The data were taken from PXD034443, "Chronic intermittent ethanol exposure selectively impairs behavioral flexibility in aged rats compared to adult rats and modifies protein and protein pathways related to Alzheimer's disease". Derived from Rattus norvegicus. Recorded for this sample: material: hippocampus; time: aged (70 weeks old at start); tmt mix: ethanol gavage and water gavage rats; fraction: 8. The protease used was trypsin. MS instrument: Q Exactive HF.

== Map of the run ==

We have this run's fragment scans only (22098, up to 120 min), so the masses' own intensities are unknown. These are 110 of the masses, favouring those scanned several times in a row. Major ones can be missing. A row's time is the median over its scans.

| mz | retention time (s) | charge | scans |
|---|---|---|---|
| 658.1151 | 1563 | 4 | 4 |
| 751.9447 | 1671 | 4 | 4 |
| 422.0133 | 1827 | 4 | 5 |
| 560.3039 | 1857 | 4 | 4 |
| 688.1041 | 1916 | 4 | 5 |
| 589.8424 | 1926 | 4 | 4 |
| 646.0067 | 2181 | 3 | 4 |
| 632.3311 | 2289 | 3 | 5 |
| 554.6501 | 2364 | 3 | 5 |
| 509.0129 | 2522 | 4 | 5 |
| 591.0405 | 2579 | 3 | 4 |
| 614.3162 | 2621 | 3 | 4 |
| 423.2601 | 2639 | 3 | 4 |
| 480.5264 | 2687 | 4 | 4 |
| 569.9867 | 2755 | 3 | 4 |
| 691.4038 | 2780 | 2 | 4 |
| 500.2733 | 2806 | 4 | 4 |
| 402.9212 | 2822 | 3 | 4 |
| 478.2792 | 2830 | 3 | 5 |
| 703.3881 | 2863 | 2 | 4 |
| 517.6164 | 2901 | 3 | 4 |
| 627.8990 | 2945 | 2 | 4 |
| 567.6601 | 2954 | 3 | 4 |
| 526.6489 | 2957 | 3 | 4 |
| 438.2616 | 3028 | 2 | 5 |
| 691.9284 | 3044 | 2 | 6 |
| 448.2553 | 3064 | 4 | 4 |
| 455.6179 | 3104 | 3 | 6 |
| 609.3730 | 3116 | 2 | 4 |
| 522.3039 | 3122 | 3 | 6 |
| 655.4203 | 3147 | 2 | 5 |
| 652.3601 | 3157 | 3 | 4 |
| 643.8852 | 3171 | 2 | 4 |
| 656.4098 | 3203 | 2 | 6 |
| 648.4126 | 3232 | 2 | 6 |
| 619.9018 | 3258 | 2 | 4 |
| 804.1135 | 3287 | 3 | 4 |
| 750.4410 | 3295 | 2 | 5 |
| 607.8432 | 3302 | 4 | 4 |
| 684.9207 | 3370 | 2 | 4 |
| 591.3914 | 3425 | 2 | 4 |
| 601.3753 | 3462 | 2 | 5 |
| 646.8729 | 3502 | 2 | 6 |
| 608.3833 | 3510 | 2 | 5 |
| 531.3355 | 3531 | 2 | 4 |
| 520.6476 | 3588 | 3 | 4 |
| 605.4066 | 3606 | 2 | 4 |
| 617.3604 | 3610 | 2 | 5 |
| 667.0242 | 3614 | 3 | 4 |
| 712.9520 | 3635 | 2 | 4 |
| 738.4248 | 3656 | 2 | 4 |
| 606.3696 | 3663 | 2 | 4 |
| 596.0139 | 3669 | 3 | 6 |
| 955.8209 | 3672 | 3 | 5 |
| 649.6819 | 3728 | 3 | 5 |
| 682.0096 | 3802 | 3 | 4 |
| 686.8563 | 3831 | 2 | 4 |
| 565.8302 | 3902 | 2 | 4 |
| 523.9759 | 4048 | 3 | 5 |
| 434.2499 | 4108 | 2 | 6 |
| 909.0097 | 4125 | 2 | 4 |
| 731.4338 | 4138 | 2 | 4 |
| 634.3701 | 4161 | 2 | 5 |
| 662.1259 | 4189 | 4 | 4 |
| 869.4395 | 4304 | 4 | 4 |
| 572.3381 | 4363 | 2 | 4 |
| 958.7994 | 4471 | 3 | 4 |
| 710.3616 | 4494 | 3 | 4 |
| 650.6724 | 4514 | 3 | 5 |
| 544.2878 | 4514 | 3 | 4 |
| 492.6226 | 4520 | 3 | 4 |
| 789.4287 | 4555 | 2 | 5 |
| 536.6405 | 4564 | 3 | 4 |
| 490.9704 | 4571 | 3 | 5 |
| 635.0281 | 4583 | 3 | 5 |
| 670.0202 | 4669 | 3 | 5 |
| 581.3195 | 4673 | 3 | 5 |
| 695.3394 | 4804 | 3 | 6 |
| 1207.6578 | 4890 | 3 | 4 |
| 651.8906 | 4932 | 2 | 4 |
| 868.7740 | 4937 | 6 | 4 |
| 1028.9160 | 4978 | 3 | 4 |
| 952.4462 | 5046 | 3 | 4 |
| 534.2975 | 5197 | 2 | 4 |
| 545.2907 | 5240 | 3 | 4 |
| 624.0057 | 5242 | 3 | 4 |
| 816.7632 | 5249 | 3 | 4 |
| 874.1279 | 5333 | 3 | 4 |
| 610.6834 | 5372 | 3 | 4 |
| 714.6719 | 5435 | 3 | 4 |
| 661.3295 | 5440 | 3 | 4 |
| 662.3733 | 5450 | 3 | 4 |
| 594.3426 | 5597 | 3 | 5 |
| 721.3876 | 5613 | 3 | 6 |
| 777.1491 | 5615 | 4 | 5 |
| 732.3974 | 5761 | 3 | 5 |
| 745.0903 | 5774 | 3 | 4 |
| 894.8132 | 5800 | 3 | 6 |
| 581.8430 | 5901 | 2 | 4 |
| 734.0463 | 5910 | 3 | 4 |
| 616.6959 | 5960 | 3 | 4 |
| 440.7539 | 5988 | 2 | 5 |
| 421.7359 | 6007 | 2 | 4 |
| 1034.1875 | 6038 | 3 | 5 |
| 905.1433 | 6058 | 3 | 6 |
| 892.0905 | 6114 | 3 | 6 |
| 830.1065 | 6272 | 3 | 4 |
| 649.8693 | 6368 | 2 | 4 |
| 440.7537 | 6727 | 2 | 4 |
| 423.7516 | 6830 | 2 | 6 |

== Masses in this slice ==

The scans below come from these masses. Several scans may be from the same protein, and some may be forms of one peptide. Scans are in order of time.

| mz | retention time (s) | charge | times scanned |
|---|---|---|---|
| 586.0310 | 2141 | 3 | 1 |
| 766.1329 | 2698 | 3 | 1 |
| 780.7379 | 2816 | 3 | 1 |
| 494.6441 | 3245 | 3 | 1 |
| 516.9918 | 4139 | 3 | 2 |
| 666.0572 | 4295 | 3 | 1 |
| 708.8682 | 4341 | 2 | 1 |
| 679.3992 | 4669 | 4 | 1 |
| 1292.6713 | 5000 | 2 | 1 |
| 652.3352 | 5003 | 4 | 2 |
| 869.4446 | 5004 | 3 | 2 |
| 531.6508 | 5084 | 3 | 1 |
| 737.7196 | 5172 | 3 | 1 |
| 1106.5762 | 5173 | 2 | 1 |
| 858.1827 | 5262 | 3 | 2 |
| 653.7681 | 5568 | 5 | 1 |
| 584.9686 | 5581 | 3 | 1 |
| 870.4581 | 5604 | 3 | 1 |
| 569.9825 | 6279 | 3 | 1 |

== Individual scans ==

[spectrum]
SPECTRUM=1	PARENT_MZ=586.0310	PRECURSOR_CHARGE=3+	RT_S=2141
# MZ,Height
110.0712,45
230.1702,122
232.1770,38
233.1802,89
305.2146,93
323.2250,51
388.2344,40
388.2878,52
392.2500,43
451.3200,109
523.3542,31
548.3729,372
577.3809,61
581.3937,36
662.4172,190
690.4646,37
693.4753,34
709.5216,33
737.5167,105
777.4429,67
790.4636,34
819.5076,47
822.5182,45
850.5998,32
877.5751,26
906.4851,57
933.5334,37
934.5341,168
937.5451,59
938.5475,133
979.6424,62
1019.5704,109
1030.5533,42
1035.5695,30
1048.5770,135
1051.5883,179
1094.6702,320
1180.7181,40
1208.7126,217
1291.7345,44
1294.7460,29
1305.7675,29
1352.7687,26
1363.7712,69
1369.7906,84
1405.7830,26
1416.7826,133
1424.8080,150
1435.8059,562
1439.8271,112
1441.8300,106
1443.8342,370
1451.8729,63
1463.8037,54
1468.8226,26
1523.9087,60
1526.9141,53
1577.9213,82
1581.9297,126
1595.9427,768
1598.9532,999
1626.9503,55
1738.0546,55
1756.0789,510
Ion assignments:
| m/z | ion |
|---|---|
| 305.2146 | intact tag |
| 451.3200 | y1 |
| 548.3729 | y2 |
| 662.4172 | y3 |
| 709.5216 | a1 |
| 737.5167 | b1 |
| 777.4429 | y4 |
| 850.5998 | b2 |
| 906.4851 | y5 |
| 979.6424 | b3 |
| 1019.5704 | y6 |
| 1094.6702 | b4 |
| 1180.7181 | a5 |
| 1208.7126 | b5 |
| 1305.7675 | b6 |
| 1756.0789 | p |
Rank 1: [+304.2071]-K[+304.2071]LEDNPK[+304.2071]
Posterior probability: 0.99
Not ruled out: none
From: Elongation factor 1-alpha 2 (Eef1a2, P62632)

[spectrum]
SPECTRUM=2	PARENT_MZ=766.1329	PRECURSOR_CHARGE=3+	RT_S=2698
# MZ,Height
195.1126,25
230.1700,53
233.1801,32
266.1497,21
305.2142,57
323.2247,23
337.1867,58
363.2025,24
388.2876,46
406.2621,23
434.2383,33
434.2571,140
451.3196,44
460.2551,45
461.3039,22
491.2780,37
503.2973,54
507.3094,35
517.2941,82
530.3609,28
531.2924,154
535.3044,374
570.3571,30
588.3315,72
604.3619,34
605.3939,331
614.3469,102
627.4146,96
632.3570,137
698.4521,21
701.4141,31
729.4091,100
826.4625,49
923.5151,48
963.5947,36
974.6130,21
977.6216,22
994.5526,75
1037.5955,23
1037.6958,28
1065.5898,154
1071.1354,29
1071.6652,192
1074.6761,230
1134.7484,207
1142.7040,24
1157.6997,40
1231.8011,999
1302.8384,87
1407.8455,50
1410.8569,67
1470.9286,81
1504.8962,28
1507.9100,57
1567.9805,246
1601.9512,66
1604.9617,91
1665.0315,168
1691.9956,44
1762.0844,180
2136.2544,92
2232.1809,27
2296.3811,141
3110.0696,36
Ion assignments:
| m/z | ion |
|---|---|
| 195.1126 | int PP |
| 266.1497 | int PPA |
| 305.2142 | intact tag |
| 337.1867 | int PPAA |
| 363.2025 | int PPPA |
| 406.2621 | a1 |
| 434.2383 | int PPPAA |
| 434.2571 | b1 |
| 451.3196 | y1 |
| 460.2551 | int PPPPA |
| 507.3094 | a2 |
| 517.2941 | b2-H2O |
| 530.3609 | int PK[+304.2071] |
| 531.2924 | int PPPPAA |
| 535.3044 | b2 |
| 604.3619 | a3 |
| 605.3939 | y3 |
| 614.3469 | b3-H2O |
| 627.4146 | int PPK[+304.2071] |
| 632.3570 | b3 |
| 698.4521 | int APPK[+304.2071] |
| 701.4141 | a4 |
| 729.4091 | b4 |
| 826.4625 | b5 |
| 923.5151 | b6 |
| 994.5526 | b7 |
| 1037.5955 | a8 |
| 1037.6958 | y4 |
| 1065.5898 | b8 |
| 1134.7484 | y5 |
| 1231.8011 | y6 |
| 1302.8384 | y7 |
| 1470.9286 | y9 |
| 1567.9805 | y10 |
| 1665.0315 | y11 |
| 1691.9956 | b11 |
| 1762.0844 | y12 |
| 2296.3811 | p |
Rank 1: [+304.2071]-ETPPPPAAPPK[+304.2071]PGK[+304.2071]
Posterior probability: 0.99
Not ruled out: none
From: Ras association (RalGDS/AF-6) and pleckstrin homology domains 1 (Raph1, A0A8I6A272)

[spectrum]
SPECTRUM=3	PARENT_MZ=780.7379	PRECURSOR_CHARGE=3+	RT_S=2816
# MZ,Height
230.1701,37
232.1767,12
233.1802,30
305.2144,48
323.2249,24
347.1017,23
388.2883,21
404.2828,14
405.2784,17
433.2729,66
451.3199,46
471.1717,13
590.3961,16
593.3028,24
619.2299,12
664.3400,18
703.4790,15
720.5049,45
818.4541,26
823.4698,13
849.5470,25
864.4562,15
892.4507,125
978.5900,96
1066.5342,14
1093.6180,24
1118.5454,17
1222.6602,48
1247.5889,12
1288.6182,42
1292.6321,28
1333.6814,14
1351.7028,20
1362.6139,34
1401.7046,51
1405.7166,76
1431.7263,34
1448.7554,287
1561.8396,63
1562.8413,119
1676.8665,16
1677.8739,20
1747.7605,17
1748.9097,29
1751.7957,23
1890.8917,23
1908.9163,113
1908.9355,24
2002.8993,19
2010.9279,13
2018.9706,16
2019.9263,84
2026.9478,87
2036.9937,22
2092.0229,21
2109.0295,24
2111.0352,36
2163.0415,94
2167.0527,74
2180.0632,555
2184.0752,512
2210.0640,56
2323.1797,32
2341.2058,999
Ion assignments:
| m/z | ion |
|---|---|
| 305.2144 | intact tag |
| 347.1017 | int C[+57.0215]AD |
| 405.2784 | a1 |
| 433.2729 | b1 |
| 451.3199 | y1 |
| 471.1717 | int PEED |
| 590.3961 | y2-NH3 |
| 593.3028 | b2 |
| 664.3400 | b3 |
| 703.4790 | y3-NH3 |
| 720.5049 | y3 |
| 849.5470 | y4 |
| 864.4562 | a5 |
| 892.4507 | b5 |
| 978.5900 | y5 |
| 1093.6180 | y6 |
| 1118.5454 | b7 |
| 1222.6602 | y7 |
| 1247.5889 | b8 |
| 1333.6814 | y8-H2O |
| 1351.7028 | y8 |
| 1362.6139 | b9 |
| 1431.7263 | y9-NH3 |
| 1448.7554 | y9 |
| 1561.8396 | y10 |
| 1562.8413 | y10 iso1 |
| 1676.8665 | y11 |
| 1677.8739 | y11 iso1 |
| 1890.8917 | y13-NH3 |
Rank 1: [+304.2071]-QC[+57.0215]ADLPEEDEELRK[+304.2071]
Posterior probability: 0.99
Not ruled out: none
From: Vacuolar protein sorting-associated protein 18 homolog (Vps18, F7F0E9)

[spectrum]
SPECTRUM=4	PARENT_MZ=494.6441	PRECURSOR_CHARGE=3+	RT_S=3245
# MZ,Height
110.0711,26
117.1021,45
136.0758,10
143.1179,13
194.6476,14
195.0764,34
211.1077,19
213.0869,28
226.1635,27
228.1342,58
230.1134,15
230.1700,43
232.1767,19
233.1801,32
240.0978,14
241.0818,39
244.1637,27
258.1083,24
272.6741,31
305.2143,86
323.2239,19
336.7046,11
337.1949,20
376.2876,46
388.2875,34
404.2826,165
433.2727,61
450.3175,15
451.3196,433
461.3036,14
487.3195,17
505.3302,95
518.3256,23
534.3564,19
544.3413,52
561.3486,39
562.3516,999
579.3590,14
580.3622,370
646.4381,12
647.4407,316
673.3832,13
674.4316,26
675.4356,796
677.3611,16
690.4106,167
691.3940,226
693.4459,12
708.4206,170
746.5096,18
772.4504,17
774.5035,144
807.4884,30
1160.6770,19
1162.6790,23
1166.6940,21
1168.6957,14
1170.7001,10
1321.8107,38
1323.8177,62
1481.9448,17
Ion assignments:
| m/z | ion |
|---|---|
| 226.1635 | y1^2 |
| 228.1342 | int VQ |
| 230.1134 | int QE-CO |
| 240.0978 | int QE-H2O |
| 258.1083 | int QE |
| 305.2143 | intact tag |
| 376.2876 | a1 |
| 404.2826 | b1 |
| 451.3196 | y1 |
| 487.3195 | b2-H2O |
| 505.3302 | b2 |
| 534.3564 | a3 |
| 544.3413 | b3-H2O |
| 562.3516 | b3 |
| 580.3622 | y2 |
| 647.4407 | a4 |
| 675.4356 | b4 |
| 690.4106 | y3-H2O |
| 691.3940 | y3-NH3 |
| 708.4206 | y3 |
| 746.5096 | a5 |
| 774.5035 | b5 |
| 807.4884 | y4 |
Rank 1: [+304.2071]-VTGIVQEK[+304.2071]
Posterior probability: 0.99
Not ruled out: none
From: E3 ubiquitin-protein ligase RNF123 (Rnf123, D3ZXK7)

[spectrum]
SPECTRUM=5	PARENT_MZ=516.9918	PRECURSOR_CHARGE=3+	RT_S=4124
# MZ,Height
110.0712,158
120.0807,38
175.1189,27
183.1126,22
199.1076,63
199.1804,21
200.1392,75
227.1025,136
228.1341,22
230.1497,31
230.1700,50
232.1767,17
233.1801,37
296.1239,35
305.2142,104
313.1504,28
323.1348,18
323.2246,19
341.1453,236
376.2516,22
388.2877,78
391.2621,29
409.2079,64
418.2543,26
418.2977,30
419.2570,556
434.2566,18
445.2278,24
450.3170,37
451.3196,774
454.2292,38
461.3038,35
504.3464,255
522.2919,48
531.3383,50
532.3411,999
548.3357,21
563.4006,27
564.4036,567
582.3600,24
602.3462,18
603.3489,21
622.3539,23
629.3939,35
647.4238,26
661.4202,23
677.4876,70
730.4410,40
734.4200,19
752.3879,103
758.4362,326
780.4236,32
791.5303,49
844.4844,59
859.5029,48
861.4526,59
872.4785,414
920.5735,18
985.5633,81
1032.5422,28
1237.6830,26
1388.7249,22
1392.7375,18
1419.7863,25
Ion assignments:
| m/z | ion |
|---|---|
| 305.2142 | intact tag |
| 376.2516 | b1 |
| 451.3196 | y1 |
| 564.4036 | y2 |
| 677.4876 | y3 |
| 730.4410 | a5 |
| 758.4362 | b5 |
| 791.5303 | y4 |
| 844.4844 | a6 |
| 872.4785 | b6 |
| 985.5633 | b7 |
Rank 1: [+304.2071]-AVPEGNLLK[+304.2071]
Posterior probability: 0.70
Not ruled out: [+304.2071]-AVPGENLLK[+304.2071] (0.05)
From: Similar to KIAA1687 protein (Predicted) (Klhl4, A6IVB0), if the peptide is right

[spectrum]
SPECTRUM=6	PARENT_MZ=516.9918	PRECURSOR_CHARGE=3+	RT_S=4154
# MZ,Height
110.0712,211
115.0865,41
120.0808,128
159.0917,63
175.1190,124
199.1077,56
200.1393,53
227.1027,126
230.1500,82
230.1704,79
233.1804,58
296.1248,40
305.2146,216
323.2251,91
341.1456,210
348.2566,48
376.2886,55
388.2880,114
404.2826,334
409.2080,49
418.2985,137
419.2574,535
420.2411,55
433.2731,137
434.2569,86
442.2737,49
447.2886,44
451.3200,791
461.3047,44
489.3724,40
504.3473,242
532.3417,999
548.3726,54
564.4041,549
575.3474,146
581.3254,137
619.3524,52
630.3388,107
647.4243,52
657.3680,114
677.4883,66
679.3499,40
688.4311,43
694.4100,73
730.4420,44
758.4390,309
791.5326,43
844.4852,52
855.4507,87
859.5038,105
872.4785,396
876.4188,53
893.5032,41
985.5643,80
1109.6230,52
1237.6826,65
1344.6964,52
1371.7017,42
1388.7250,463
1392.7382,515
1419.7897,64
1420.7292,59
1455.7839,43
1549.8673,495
Ion assignments:
| m/z | ion |
|---|---|
| 305.2146 | intact tag |
| 348.2566 | a1 |
| 451.3200 | y1 |
| 564.4041 | y2 |
| 677.4883 | y3 |
| 730.4420 | a5 |
| 758.4390 | b5 |
| 791.5326 | y4 |
| 844.4852 | a6 |
| 855.4507 | b6-NH3 |
| 872.4785 | b6 |
| 985.5643 | b7 |
Rank 1: [+304.2071]-AVPEGNLLK[+304.2071]
Posterior probability: 0.60
Not ruled out: none
From: Similar to KIAA1687 protein (Predicted) (Klhl4, A6IVB0), if the peptide is right

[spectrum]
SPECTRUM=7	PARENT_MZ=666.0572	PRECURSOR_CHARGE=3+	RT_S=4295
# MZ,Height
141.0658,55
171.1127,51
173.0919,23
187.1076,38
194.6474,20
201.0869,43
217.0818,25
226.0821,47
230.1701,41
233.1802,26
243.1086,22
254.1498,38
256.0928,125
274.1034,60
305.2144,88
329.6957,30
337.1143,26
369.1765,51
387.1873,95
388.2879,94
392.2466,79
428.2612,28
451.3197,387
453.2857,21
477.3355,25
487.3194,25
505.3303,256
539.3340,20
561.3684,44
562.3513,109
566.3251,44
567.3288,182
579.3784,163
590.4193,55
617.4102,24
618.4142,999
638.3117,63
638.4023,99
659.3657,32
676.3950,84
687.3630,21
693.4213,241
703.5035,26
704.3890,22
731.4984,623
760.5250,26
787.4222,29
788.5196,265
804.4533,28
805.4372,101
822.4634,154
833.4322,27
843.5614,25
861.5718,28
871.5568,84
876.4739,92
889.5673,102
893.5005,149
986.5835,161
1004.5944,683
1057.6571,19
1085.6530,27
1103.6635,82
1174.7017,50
Ion assignments:
| m/z | ion |
|---|---|
| 171.1127 | int LG |
| 173.0919 | int AE-CO |
| 201.0869 | int AE |
| 217.0818 | int TD |
| 243.1086 | int NQ |
| 256.0928 | int GTD-H2O |
| 274.1034 | int GTD |
| 305.2144 | intact tag |
| 387.1873 | int LGTD |
| 392.2466 | b1 |
| 451.3197 | y1 |
| 477.3355 | a2 |
| 487.3194 | b2-H2O |
| 505.3303 | b2 |
| 561.3684 | y2-H2O |
| 562.3513 | y2-NH3 |
| 579.3784 | y2 |
| 590.4193 | a3 |
| 618.4142 | b3 |
| 676.3950 | y3-NH3 |
| 693.4213 | y3 |
| 703.5035 | a4 |
| 731.4984 | b4 |
| 760.5250 | a5 |
| 788.5196 | b5 |
| 804.4533 | y4-H2O |
| 805.4372 | y4-NH3 |
| 822.4634 | y4 |
| 861.5718 | a6 |
| 871.5568 | b6-H2O |
| 876.4739 | y5-NH3 |
| 889.5673 | b6 |
| 893.5005 | y5 |
| 986.5835 | b7-H2O |
| 1004.5944 | b7 |
| 1085.6530 | b8-H2O |
| 1103.6635 | b8 |
| 1174.7017 | b9 |
Rank 1: [+304.2071]-SLLLGTDVAENQK[+304.2071]
Posterior probability: 0.99
Not ruled out: none
From: Pyridine nucleotide-disulfide oxidoreductase domain-containing protein 2 (Pyroxd2, Q68FT3)

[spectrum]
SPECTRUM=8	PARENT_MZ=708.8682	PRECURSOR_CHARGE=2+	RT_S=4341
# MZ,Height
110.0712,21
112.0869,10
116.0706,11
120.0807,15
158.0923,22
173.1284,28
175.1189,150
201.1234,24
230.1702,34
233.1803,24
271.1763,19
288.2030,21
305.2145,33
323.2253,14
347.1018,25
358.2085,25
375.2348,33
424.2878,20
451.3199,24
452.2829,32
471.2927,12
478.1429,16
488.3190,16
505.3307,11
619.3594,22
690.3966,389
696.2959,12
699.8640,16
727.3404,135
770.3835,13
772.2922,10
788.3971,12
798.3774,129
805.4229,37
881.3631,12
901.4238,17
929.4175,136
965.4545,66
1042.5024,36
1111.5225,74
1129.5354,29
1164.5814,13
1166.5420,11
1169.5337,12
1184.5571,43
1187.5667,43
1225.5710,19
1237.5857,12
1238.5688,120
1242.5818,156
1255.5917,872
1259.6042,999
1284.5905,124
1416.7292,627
Ion assignments:
| m/z | ion |
|---|---|
| 112.0869 | imm. R-NH3 |
| 120.0807 | imm. F |
| 158.0923 | y1-NH3 |
| 175.1189 | y1 |
| 271.1763 | y2-NH3 |
| 288.2030 | y2 |
| 305.2145 | intact tag |
| 347.1018 | int C[+57.0215]DA |
| 358.2085 | y3-NH3 |
| 375.2348 | y3 |
| 424.2878 | a1 |
| 452.2829 | b1 |
| 471.2927 | y4-NH3 |
| 478.1429 | int C[+57.0215]DAM |
| 488.3190 | y4 |
| 619.3594 | y5 |
| 690.3966 | y6 |
| 699.8640 | p-H2O^2 |
| 727.3404 | b3 |
| 770.3835 | a4 |
| 788.3971 | y7-NH3 |
| 798.3774 | b4 |
| 805.4229 | y7 |
| 901.4238 | a5 |
| 929.4175 | b5 |
| 965.4545 | y8 |
| 1042.5024 | b6 |
| 1111.5225 | b7-H2O |
| 1129.5354 | b7 |
| 1416.7292 | p |
Rank 1: [+304.2071]-FC[+57.0215]DAMISIR
Posterior probability: 0.99
Not ruled out: none
From: Glycine cleavage system P protein (Gldc, D4A5Q9)

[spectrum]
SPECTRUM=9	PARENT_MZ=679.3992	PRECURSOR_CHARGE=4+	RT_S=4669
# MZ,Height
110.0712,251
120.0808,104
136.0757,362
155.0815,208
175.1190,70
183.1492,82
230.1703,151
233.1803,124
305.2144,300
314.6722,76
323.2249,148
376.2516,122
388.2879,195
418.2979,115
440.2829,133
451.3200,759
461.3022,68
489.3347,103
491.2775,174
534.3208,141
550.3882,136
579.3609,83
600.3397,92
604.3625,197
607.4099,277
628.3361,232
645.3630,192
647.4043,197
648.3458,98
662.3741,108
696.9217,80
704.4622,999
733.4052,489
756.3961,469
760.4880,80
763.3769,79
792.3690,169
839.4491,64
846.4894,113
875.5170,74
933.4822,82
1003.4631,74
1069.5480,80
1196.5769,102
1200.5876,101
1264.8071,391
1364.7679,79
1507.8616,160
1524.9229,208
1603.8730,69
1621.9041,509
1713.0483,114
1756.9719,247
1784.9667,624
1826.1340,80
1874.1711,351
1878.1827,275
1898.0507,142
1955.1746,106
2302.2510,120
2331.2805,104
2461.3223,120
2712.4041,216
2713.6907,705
Ion assignments:
| m/z | ion |
|---|---|
| 136.0757 | imm. Y |
| 175.1190 | y1 |
| 305.2144 | intact tag |
| 534.3208 | b2 |
| 579.3609 | y5 |
| 647.4043 | b3 |
| 760.4880 | b4 |
| 875.5170 | b5 |
| 1264.8071 | y9 |
| 1524.9229 | y11 |
Rank 1: [+304.2071]-QTIIDTVDPYPVGK[+304.2071]PPLPR
Posterior probability: 0.90
Not ruled out: none
From: Rap guanine nucleotide exchange factor 2 (Rapgef2, A0ABK0LJJ5)
Probable second peptide in the scan: [+304.2071]-ENDEIEAGIDGVVSMR (3+), giving y6 648.3458, y7 763.3769, b4 792.3690, y9 933.4822

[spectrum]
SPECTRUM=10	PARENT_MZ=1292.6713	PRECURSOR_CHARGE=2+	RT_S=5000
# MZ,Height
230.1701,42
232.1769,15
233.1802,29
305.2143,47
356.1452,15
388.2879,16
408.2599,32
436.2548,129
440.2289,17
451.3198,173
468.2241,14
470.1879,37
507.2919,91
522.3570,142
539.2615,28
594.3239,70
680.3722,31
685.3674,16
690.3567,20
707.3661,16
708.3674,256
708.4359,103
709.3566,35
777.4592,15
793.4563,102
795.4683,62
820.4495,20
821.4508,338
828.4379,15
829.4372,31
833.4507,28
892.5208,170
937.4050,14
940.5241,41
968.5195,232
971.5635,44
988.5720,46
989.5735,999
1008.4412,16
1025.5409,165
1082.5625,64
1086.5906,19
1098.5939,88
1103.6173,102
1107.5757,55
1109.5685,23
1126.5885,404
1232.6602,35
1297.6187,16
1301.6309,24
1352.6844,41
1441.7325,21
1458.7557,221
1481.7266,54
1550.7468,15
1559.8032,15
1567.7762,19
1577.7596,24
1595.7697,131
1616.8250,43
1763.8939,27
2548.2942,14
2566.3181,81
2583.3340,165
Ion assignments:
| m/z | ion |
|---|---|
| 305.2143 | intact tag |
| 356.1452 | int PEE |
| 408.2599 | a1 |
| 436.2548 | b1 |
| 451.3198 | y1 |
| 468.2241 | int PPSW |
| 470.1879 | int PEEN |
| 507.2919 | b2 |
| 522.3570 | y2 |
| 539.2615 | int PPSWA |
| 594.3239 | b3 |
| 680.3722 | a4 |
| 690.3567 | b4-H2O |
| 708.3674 | b4 |
| 708.4359 | y3 |
| 777.4592 | y4-H2O |
| 793.4563 | a5 |
| 795.4683 | y4 |
| 821.4508 | b5 |
| 892.5208 | y5 |
| 940.5241 | a6 |
| 968.5195 | b6 |
| 971.5635 | y6-H2O |
| 989.5735 | y6 |
| 1025.5409 | b7 |
| 1086.5906 | y7-NH3 |
| 1098.5939 | a8 |
| 1103.6173 | y7 |
| 1109.5685 | b8-NH3 |
| 1126.5885 | b8 |
| 1232.6602 | y8 |
| 1352.6844 | b10 |
| 1441.7325 | y10-NH3 |
| 1458.7557 | y10 |
| 1481.7266 | b11 |
| 1559.8032 | y11 |
| 1567.7762 | a12 |
| 1577.7596 | b12-H2O |
| 1595.7697 | b12 |
| 1616.8250 | y12 |
| 1763.8939 | y13 |
Rank 1: [+304.2071]-MASNIFGTPEENPPSWAK[+304.2071]
Posterior probability: 0.99
Not ruled out: none
From: Jupiter microtubule associated homolog 1 (Jpt1, Q6AXU6)

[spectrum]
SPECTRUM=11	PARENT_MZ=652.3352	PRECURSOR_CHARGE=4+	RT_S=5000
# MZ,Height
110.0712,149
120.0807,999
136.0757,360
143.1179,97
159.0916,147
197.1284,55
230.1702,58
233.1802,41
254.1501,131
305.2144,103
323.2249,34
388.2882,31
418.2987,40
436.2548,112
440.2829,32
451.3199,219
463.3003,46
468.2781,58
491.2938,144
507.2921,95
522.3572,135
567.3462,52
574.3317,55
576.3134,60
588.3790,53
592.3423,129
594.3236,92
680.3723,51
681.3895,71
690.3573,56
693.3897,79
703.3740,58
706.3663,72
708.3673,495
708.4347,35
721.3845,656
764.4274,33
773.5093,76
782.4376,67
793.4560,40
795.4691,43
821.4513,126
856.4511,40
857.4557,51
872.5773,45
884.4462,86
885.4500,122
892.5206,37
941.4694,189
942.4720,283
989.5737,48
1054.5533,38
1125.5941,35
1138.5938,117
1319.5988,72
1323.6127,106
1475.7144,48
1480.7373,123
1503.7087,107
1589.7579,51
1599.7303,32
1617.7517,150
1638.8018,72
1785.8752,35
Against scan 10, this peptide measures about 21.98 Da heavier. Recurring here: that scan's b4, b5, y1, y2, y3, y4, y5 and y6. Moved by the same mass: scan 10's b11 to 1503.7087, b12 to 1617.7517, y10 to 1480.7373, y12 to 1638.8018, y13 to 1785.8752.
Ion assignments:
| m/z | ion |
|---|---|
| 120.0807 | imm. F |
| 159.0916 | imm. W |
| 305.2144 | intact tag |
| 436.2548 | b1 |
| 451.3199 | y1 |
| 507.2921 | b2 |
| 522.3572 | y2 |
| 576.3134 | b3-H2O |
| 594.3236 | b3 |
| 680.3723 | a4 |
| 690.3573 | b4-H2O |
| 708.3673 | b4 |
| 708.4347 | y3 |
| 793.4560 | a5 |
| 795.4691 | y4 |
| 821.4513 | b5 |
| 892.5206 | y5 |
| 941.4694 | y14-NH3^2 |
| 989.5737 | y6 |
| 1475.7144 | a11 |
| 1480.7373 | y10 |
| 1503.7087 | b11 |
| 1589.7579 | a12 |
| 1599.7303 | b12-H2O |
| 1617.7517 | b12 |
| 1638.8018 | y12 |
| 1785.8752 | y13 |
Rank 1: [+304.2071]-MASNIFGTPEENPPSWAK[+304.2071] with a sodium ion in place of a proton (+21.982 Da); the site is not settled
Posterior probability: 0.90
Not ruled out: none
From: Jupiter microtubule associated homolog 1 (Jpt1, Q6AXU6)

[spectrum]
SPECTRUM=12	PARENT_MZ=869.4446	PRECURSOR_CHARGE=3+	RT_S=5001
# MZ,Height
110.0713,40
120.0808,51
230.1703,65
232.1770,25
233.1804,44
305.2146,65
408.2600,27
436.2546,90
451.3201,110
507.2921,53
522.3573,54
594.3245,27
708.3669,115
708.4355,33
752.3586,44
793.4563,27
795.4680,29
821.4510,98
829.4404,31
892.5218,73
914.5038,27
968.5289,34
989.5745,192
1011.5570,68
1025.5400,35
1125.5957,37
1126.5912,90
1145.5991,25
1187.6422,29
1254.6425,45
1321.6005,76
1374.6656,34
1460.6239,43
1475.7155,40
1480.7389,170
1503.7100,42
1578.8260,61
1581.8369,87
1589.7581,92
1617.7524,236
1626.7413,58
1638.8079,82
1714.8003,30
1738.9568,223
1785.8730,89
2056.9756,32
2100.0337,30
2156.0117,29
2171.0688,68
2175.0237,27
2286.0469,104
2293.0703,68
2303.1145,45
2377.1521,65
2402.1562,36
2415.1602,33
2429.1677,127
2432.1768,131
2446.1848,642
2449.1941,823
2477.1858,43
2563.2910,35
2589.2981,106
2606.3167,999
The same neutral mass as scan 11, at another charge and at about the same time. A modification may sit on another residue here, which would move the fragments between the two sites. The peaks in common include that scan's y2, y3, y4, y5, y6, y10, y12 and y13.
Ion assignments:
| m/z | ion |
|---|---|
| 120.0808 | imm. F |
| 305.2146 | intact tag |
| 408.2600 | a1 |
| 436.2546 | b1 |
| 451.3201 | y1 |
| 507.2921 | b2 |
| 522.3573 | y2 |
| 594.3245 | b3 |
| 708.3669 | b4 |
| 708.4355 | y3 |
| 793.4563 | a5 |
| 795.4680 | y4 |
| 821.4510 | b5 |
| 892.5218 | y5 |
| 968.5289 | b6 |
| 989.5745 | y6 |
| 1025.5400 | b7 |
| 1126.5912 | b8 |
| 1374.6656 | b10 |
| 1475.7155 | a11 |
| 1480.7389 | y10 |
| 1503.7100 | b11 |
| 1589.7581 | a12 |
| 1617.7524 | b12 |
| 1638.8079 | y12 |
| 1714.8003 | b13 |
| 1785.8730 | y13 |
| 2100.0337 | y16 |
| 2156.0117 | b17 |
| 2171.0688 | y17 |
| 2606.3167 | p |
Rank 1: [+304.2071]-MASNIFGTPEENPPSWAK[+304.2071] with a sodium ion in place of a proton (+21.982 Da) (unlocalised)
Posterior probability: 0.90
Not ruled out: none
From: Jupiter microtubule associated homolog 1 (Jpt1, Q6AXU6)

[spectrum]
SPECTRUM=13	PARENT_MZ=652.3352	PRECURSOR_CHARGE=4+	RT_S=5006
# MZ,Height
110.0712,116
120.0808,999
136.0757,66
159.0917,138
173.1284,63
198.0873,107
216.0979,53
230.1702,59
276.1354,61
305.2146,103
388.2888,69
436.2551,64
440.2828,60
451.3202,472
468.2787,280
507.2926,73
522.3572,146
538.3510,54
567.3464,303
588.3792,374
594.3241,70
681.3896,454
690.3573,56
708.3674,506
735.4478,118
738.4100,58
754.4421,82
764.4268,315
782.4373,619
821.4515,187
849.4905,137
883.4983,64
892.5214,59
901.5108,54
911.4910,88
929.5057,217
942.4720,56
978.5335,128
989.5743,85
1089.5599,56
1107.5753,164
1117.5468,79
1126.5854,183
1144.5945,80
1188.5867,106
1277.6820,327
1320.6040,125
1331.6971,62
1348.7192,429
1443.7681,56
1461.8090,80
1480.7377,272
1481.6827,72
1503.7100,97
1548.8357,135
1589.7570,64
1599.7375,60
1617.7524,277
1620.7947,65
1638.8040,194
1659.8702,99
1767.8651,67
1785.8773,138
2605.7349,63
The same precursor as scan 11 and at about the same time. The peaks in common include scan 11's b12, y1, y2, y5, y6, y10, y12 and y13.
Ion assignments:
| m/z | ion |
|---|---|
| 120.0808 | imm. F |
| 159.0917 | imm. W |
| 305.2146 | intact tag |
| 436.2551 | b1 |
| 451.3202 | y1 |
| 507.2926 | b2 |
| 522.3572 | y2 |
| 594.3241 | b3 |
| 690.3573 | b4-H2O |
| 708.3674 | b4 |
| 821.4515 | b5 |
| 892.5214 | y5 |
| 989.5743 | y6 |
| 1126.5854 | b8 |
| 1480.7377 | y10 |
| 1503.7100 | b11 |
| 1589.7570 | a12 |
| 1599.7375 | b12-H2O |
| 1617.7524 | b12 |
| 1620.7947 | y12-H2O |
| 1638.8040 | y12 |
| 1767.8651 | y13-H2O |
| 1785.8773 | y13 |
Rank 1: [+304.2071]-MASNIFGTPEENPPSWAK[+304.2071] and a sodium ion in place of a proton (+21.982 Da), position not fixed by the fragments
Posterior probability: 0.90
Not ruled out: none
From: Jupiter microtubule associated homolog 1 (Jpt1, Q6AXU6)

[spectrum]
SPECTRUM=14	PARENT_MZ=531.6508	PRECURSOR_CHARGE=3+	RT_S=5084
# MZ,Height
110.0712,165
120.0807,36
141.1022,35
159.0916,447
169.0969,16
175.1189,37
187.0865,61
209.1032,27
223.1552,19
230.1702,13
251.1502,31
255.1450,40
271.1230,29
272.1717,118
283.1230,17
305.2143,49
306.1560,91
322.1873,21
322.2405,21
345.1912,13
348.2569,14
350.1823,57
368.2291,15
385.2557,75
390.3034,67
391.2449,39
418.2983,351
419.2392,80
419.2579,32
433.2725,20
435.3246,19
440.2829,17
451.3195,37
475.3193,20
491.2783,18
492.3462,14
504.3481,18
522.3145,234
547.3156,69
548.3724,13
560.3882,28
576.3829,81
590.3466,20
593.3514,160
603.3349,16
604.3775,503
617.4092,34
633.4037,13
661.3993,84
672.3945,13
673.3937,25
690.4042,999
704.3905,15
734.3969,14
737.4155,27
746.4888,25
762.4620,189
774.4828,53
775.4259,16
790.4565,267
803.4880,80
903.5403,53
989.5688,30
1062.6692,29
Ion assignments:
| m/z | ion |
|---|---|
| 110.0712 | imm. H |
| 141.1022 | int PA-CO |
| 159.0916 | imm. W |
| 169.0969 | int PA |
| 175.1189 | y1 |
| 209.1032 | int AH |
| 223.1552 | int HL-CO |
| 251.1502 | int HL |
| 255.1450 | y2-NH3 |
| 272.1717 | y2 |
| 305.2143 | intact tag |
| 306.1560 | int PAH |
| 322.1873 | int AHL |
| 368.2291 | y3-NH3 |
| 385.2557 | y3 |
| 390.3034 | a1 |
| 418.2983 | b1 |
| 419.2392 | int LPAH |
| 522.3145 | y4 |
| 576.3829 | a2 |
| 593.3514 | y5 |
| 604.3775 | b2 |
| 690.4042 | y6 |
| 762.4620 | a3 |
| 790.4565 | b3 |
| 803.4880 | y7 |
| 903.5403 | b4 |
| 989.5688 | y8 |
Rank 1: [+304.2071]-LWWLPAHLPR
Posterior probability: 0.99
Not ruled out: none
From: NACHT and WD repeat domain containing 2 (Nwd2, A0A0G2JZT1)

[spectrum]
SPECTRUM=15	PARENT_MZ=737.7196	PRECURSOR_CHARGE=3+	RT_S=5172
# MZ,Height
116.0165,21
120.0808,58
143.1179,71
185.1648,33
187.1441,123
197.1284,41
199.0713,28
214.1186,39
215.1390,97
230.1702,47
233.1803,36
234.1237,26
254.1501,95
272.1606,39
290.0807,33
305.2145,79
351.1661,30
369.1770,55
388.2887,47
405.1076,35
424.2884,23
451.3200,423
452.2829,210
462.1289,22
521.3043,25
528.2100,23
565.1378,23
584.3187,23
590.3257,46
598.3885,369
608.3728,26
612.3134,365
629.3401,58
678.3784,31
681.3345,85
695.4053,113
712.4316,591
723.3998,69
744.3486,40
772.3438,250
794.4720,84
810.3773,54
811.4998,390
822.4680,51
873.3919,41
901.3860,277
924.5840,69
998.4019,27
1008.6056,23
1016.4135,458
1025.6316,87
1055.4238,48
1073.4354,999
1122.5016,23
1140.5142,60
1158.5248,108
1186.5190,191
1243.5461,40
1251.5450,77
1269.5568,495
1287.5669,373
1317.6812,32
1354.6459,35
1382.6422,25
Ion assignments:
| m/z | ion |
|---|---|
| 120.0808 | imm. F |
| 187.1441 | int IT-CO |
| 197.1284 | int IT-H2O |
| 214.1186 | int VN |
| 215.1390 | int IT |
| 254.1501 | int GIT-H2O |
| 272.1606 | int GIT |
| 290.0807 | int C[+57.0215]E |
| 305.2145 | intact tag |
| 405.1076 | int C[+57.0215]ED |
| 424.2884 | a1 |
| 451.3200 | y1 |
| 452.2829 | b1 |
| 462.1289 | int C[+57.0215]EDG |
| 565.1378 | int C[+57.0215]C[+57.0215]ED |
| 584.3187 | a2 |
| 598.3885 | y2 |
| 612.3134 | b2 |
| 695.4053 | y3-NH3 |
| 712.4316 | y3 |
| 744.3486 | a3 |
| 772.3438 | b3 |
| 794.4720 | y4-NH3 |
| 811.4998 | y4 |
| 873.3919 | a4 |
| 901.3860 | b4 |
| 924.5840 | y5 |
| 998.4019 | b5-H2O |
| 1008.6056 | y6-NH3 |
| 1016.4135 | b5 |
| 1025.6316 | y6 |
| 1055.4238 | b6-H2O |
| 1073.4354 | b6 |
| 1158.5248 | a7 |
| 1186.5190 | b7 |
| 1269.5568 | b8-H2O |
| 1287.5669 | b8 |
| 1382.6422 | b9-H2O |
Rank 1: [+304.2071]-FC[+57.0215]C[+57.0215]EDGITIVNFK[+304.2071]
Posterior probability: 0.99
Not ruled out: none
From: NACHT and WD repeat domain containing 2 (Nwd2, A0A0G2JZT1)

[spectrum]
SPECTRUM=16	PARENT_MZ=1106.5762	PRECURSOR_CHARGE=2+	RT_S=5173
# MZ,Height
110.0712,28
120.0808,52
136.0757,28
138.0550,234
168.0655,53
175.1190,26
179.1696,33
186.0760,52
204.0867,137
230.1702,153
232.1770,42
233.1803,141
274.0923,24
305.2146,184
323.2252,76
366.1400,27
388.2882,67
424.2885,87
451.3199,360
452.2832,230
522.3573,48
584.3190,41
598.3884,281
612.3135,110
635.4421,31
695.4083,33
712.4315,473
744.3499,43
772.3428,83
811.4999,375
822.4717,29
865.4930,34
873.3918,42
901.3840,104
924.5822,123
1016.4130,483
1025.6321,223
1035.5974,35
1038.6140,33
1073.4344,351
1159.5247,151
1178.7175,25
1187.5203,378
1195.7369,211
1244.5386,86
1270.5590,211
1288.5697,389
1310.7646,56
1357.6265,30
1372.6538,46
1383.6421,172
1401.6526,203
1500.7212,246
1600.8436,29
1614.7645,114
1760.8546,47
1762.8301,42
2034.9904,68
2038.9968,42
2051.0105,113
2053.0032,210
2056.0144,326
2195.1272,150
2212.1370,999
Ion assignments:
| m/z | ion |
|---|---|
| 120.0808 | imm. F |
| 305.2146 | intact tag |
| 424.2885 | a1 |
| 451.3199 | y1 |
| 452.2832 | b1 |
| 584.3190 | a2 |
| 598.3884 | y2 |
| 612.3135 | b2 |
| 695.4083 | y3-NH3 |
| 712.4315 | y3 |
| 744.3499 | a3 |
| 772.3428 | b3 |
| 811.4999 | y4 |
| 873.3918 | a4 |
| 901.3840 | b4 |
| 924.5822 | y5 |
| 1016.4130 | b5 |
| 1025.6321 | y6 |
| 1073.4344 | b6 |
| 1178.7175 | y8-NH3 |
| 1195.7369 | y8 |
| 1310.7646 | y9 |
Rank 1: [+304.2071]-FC[+57.0215]C[+57.0215]EDGITIVNFK[+304.2071] via the M+1 peak
Posterior probability: 0.99
Not ruled out: none
From: NACHT and WD repeat domain containing 2 (Nwd2, A0A0G2JZT1)

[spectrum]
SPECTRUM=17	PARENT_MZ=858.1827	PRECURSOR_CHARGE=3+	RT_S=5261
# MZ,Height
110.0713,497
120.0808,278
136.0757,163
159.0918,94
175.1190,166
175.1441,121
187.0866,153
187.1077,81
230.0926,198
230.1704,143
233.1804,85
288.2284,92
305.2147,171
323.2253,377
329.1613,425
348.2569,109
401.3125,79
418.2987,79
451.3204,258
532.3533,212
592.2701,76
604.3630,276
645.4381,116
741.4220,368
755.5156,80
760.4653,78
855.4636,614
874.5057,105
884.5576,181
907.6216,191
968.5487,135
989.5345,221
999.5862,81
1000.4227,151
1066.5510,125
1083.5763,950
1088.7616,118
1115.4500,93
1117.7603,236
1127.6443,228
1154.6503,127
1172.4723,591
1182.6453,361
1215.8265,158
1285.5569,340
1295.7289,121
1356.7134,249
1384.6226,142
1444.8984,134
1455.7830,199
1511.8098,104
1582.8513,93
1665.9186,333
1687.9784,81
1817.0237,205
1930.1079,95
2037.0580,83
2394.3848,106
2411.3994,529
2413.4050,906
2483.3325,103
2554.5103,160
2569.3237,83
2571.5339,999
Ion assignments:
| m/z | ion |
|---|---|
| 175.1190 | y1 |
| 305.2147 | intact tag |
| 755.5156 | y7 |
| 884.5576 | y8 |
| 907.6216 | b3 |
| 999.5862 | y9 |
| 1117.7603 | b5 |
| 1127.6443 | y10 |
| 1356.7134 | y12 |
| 1455.7830 | y13 |
| 1665.9186 | y15 |
Rank 1: [+304.2071]-GK[+304.2071]LPIVNDQDELVAIIAR
Posterior probability: 0.90
Not ruled out: none
From: Inosine-5'-monophosphate dehydrogenase 1 (Impdh1, D3ZLZ7)

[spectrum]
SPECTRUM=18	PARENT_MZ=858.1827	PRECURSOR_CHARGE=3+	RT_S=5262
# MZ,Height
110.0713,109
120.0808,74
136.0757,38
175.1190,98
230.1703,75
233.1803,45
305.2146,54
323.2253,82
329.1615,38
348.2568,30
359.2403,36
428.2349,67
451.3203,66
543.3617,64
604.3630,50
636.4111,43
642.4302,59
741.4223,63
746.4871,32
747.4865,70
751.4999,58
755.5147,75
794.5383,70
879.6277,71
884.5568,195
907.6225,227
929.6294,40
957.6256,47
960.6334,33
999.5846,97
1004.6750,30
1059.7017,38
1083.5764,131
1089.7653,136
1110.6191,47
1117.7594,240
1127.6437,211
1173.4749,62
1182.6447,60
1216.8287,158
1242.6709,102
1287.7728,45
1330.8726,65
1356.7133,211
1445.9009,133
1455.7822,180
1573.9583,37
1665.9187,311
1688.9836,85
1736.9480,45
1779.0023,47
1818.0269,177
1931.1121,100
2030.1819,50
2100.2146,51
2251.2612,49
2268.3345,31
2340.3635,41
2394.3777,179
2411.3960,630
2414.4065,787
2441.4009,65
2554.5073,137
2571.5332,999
The same precursor as scan 17 and at about the same time. The peaks in common include scan 17's y1, y7, y8, y9, y10, y12, y13 and y15.
Ion assignments:
| m/z | ion |
|---|---|
| 175.1190 | y1 |
| 305.2146 | intact tag |
| 359.2403 | y3 |
| 543.3617 | y5 |
| 642.4302 | y6 |
| 755.5147 | y7 |
| 794.5383 | b2 |
| 879.6277 | a3 |
| 884.5568 | y8 |
| 907.6225 | b3 |
| 999.5846 | y9 |
| 1004.6750 | b4 |
| 1089.7653 | a5 |
| 1110.6191 | y10-NH3 |
| 1117.7594 | b5 |
| 1127.6437 | y10 |
| 1216.8287 | b6 |
| 1242.6709 | y11 |
| 1330.8726 | b7 |
| 1356.7133 | y12 |
| 1445.9009 | b8 |
| 1455.7822 | y13 |
| 1573.9583 | b9 |
| 1665.9187 | y15 |
| 1688.9836 | b10 |
| 1779.0023 | y16 |
| 1818.0269 | b11 |
| 1931.1121 | b12 |
| 2030.1819 | b13 |
Rank 1: [+304.2071]-GK[+304.2071]LPIVNDQDELVAIIAR
Posterior probability: 0.99
Not ruled out: none
From: Inosine-5'-monophosphate dehydrogenase 1 (Impdh1, D3ZLZ7)

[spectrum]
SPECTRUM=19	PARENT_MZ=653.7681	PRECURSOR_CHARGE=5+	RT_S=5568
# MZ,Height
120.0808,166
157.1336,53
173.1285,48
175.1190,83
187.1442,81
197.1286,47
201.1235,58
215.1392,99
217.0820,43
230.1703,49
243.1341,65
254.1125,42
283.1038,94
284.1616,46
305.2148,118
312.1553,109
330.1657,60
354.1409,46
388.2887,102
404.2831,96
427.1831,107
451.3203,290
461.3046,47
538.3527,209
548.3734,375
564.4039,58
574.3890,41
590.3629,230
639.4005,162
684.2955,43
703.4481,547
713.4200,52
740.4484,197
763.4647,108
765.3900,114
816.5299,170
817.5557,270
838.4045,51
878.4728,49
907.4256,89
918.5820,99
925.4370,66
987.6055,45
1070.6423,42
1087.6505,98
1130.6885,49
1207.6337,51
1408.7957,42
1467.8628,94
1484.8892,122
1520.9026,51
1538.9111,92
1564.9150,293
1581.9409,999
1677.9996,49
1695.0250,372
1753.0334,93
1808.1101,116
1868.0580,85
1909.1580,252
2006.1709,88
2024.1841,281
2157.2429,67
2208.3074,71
Ion assignments:
| m/z | ion |
|---|---|
| 175.1190 | y1 |
| 283.1038 | b3-H2O |
| 305.2148 | intact tag |
| 312.1553 | int LDT-H2O |
| 330.1657 | int LDT |
| 354.1409 | b4-H2O |
| 684.2955 | b8-H2O |
| 817.5557 | y4 |
| 1130.6885 | y7 |
| 1467.8628 | y10-NH3 |
| 1484.8892 | y10 |
| 1564.9150 | y11-NH3 |
| 1581.9409 | y11 |
| 1677.9996 | y12-NH3 |
| 1695.0250 | y12 |
| 1808.1101 | y13 |
| 1909.1580 | y14 |
| 2006.1709 | y15-H2O |
| 2024.1841 | y15 |
| 2208.3074 | y17 |
Rank 1: EGNASGVSLLEALDTILPPTRPTDK[+304.2071]PLR
Posterior probability: 0.90
Not ruled out: none
From: Elongation factor 1-alpha 2 (Eef1a2, P62632)

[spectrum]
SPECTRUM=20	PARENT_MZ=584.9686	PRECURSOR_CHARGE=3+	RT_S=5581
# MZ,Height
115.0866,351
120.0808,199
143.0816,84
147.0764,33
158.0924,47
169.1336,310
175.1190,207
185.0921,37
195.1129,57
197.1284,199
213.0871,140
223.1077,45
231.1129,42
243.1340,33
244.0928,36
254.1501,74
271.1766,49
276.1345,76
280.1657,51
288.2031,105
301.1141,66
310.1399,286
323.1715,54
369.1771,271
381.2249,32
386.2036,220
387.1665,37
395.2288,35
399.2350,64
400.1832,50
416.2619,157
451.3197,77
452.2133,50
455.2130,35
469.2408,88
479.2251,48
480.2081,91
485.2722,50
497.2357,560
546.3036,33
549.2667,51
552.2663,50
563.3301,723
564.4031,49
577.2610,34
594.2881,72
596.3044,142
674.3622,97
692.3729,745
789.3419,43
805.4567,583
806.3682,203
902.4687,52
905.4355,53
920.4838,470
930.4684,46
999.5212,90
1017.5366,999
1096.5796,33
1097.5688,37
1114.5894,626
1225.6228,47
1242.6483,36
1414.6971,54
Ion assignments: no assignments
Rank 1: unidentified

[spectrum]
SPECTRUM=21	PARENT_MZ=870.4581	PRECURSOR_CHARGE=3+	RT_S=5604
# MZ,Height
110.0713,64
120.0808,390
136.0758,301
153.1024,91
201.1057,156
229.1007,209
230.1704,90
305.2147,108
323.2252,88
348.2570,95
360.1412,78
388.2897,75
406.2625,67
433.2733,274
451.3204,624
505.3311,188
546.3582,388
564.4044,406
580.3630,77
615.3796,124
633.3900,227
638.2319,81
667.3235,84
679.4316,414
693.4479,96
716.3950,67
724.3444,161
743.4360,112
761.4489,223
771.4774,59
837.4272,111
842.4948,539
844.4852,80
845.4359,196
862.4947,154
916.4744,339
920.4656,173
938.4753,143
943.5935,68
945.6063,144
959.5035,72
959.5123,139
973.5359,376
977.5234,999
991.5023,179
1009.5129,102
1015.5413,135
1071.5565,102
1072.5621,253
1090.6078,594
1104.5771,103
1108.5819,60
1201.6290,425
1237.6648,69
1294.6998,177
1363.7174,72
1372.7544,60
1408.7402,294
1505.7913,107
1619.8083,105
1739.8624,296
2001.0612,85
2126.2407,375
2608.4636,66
Ion assignments:
| m/z | ion |
|---|---|
| 120.0808 | imm. F |
| 136.0758 | imm. Y |
| 201.1057 | int PM-CO |
| 229.1007 | int PM |
| 305.2147 | intact tag |
| 360.1412 | int PMM |
| 433.2733 | b1 |
| 451.3204 | y1 |
| 546.3582 | b2 |
| 564.4044 | y2 |
| 615.3796 | b3-H2O |
| 633.3900 | b3 |
| 638.2319 | int PMMYD |
| 679.4316 | y3 |
| 743.4360 | b4-H2O |
| 761.4489 | b4 |
| 842.4948 | y4 |
| 844.4852 | b5-H2O |
| 862.4947 | b5 |
| 959.5123 | b6-H2O |
| 973.5359 | y5 |
| 977.5234 | b6 |
| 1090.6078 | b7 |
| 1104.5771 | y6 |
| 1201.6290 | y7 |
| 1237.6648 | b8 |
| 1294.6998 | b9 |
| 1408.7402 | b10 |
| 1505.7913 | b11 |
| 1619.8083 | b12-NH3 |
Rank 1: [+304.2071]-QISQTDLFGNPMMYDLK[+304.2071]
Posterior probability: 0.99
Not ruled out: none
From: Ubiquitin-protein ligase E3A (Ube3a, A0ABK0L068)

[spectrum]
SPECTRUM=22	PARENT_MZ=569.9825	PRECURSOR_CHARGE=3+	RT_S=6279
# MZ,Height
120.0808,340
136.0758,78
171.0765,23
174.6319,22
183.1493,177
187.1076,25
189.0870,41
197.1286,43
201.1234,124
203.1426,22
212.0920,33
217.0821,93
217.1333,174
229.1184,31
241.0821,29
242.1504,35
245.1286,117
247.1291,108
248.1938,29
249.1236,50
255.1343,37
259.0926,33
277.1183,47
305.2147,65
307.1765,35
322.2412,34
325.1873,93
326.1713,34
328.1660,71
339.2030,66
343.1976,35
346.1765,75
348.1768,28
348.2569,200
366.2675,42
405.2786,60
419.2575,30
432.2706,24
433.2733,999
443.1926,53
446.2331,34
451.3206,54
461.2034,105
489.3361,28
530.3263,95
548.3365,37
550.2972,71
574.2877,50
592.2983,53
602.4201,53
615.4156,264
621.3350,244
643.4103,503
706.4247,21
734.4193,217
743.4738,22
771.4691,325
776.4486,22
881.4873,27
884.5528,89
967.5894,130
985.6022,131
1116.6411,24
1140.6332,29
Ion assignments:
| m/z | ion |
|---|---|
| 120.0808 | imm. F |
| 189.0870 | int TD-CO |
| 217.0821 | int TD |
| 217.1333 | int PF-CO |
| 229.1184 | y2-H2O |
| 242.1504 | int IQ |
| 245.1286 | int PF |
| 247.1291 | y2 |
| 249.1236 | int FT |
| 305.2147 | intact tag |
| 325.1873 | int QIT-H2O |
| 328.1660 | int PFT-H2O |
| 339.2030 | int PIQ |
| 343.1976 | int QIT |
| 346.1765 | int PFT |
| 348.1768 | y3 |
| 405.2786 | a1 |
| 433.2733 | b1 |
| 461.2034 | int PFTD |
| 530.3263 | b2 |
| 574.2877 | y5-H2O |
| 592.2983 | y5 |
| 615.4156 | a3 |
| 643.4103 | b3 |
| 743.4738 | a4 |
| 771.4691 | b4 |
| 884.5528 | b5 |
| 967.5894 | b6-H2O |
| 985.6022 | b6 |
| 1116.6411 | b7 |
Rank 1: [+304.2071]-QPIQITMPFTDI
Posterior probability: 0.99
Not ruled out: none
From: CB1 cannabinoid receptor-interacting protein 1 (Cnrip1, Q5M7A7)

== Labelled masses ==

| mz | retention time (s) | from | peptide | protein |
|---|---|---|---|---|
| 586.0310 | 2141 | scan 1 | [+304.2071]-K[+304.2071]LEDNPK[+304.2071] | Eef1a2 |
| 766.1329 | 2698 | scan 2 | [+304.2071]-ETPPPPAAPPK[+304.2071]PGK[+304.2071] | Raph1 |
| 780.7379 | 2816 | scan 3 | [+304.2071]-QC[+57.0215]ADLPEEDEELRK[+304.2071] | Vps18 |
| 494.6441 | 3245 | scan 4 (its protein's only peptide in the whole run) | [+304.2071]-VTGIVQEK[+304.2071] | Rnf123 (rests on one peptide) |
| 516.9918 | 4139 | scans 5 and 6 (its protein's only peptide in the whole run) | [+304.2071]-AVPEGNLLK[+304.2071] (uncertain) | Klhl4, if the peptide is right (rests on one peptide) |
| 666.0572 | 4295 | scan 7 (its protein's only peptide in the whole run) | [+304.2071]-SLLLGTDVAENQK[+304.2071] | Pyroxd2 (rests on one peptide) |
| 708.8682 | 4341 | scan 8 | [+304.2071]-FC[+57.0215]DAMISIR | Gldc |
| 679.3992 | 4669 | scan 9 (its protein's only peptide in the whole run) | [+304.2071]-QTIIDTVDPYPVGK[+304.2071]PPLPR | Rapgef2 (rests on one peptide) |
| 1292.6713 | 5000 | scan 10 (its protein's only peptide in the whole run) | [+304.2071]-MASNIFGTPEENPPSWAK[+304.2071] | Jpt1 (rests on one peptide) |
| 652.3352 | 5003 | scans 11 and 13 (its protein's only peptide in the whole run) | [+304.2071]-MASNIFGTPEENPPSWAK[+304.2071] + a sodium ion in place of a proton (+21.982 Da) (site open) | Jpt1 (rests on one peptide) |
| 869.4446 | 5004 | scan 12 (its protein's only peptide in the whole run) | [+304.2071]-MASNIFGTPEENPPSWAK[+304.2071] with a sodium ion in place of a proton (+21.982 Da) (unlocalised) | Jpt1 (rests on one peptide) |
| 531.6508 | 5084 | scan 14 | [+304.2071]-LWWLPAHLPR | Nwd2 |
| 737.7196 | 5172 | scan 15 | [+304.2071]-FC[+57.0215]C[+57.0215]EDGITIVNFK[+304.2071] | Nwd2 |
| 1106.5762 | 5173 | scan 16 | [+304.2071]-FC[+57.0215]C[+57.0215]EDGITIVNFK[+304.2071] via the M+1 peak | Nwd2 |
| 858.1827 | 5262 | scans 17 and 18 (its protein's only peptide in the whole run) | [+304.2071]-GK[+304.2071]LPIVNDQDELVAIIAR | Impdh1 (rests on one peptide) |
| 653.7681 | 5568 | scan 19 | EGNASGVSLLEALDTILPPTRPTDK[+304.2071]PLR | Eef1a2 |
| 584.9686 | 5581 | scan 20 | unassigned | - |
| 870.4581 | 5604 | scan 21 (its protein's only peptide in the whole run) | [+304.2071]-QISQTDLFGNPMMYDLK[+304.2071] | Ube3a (rests on one peptide) |
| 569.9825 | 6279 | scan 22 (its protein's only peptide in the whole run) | [+304.2071]-QPIQITMPFTDI | Cnrip1 (rests on one peptide) |

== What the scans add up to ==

- Scans 1 and 19: 2 peptides of Elongation factor 1-alpha 2 (Eef1a2, P62632). These scans cover residues 220-247 and 386-392 of its 463 residues.
- Scans 14, 15 and 16: 2 peptides of NACHT and WD repeat domain containing 2 (Nwd2, A0A0G2JZT1). These scans cover residues 540-549 and 1485-1497 of its 1754 residues.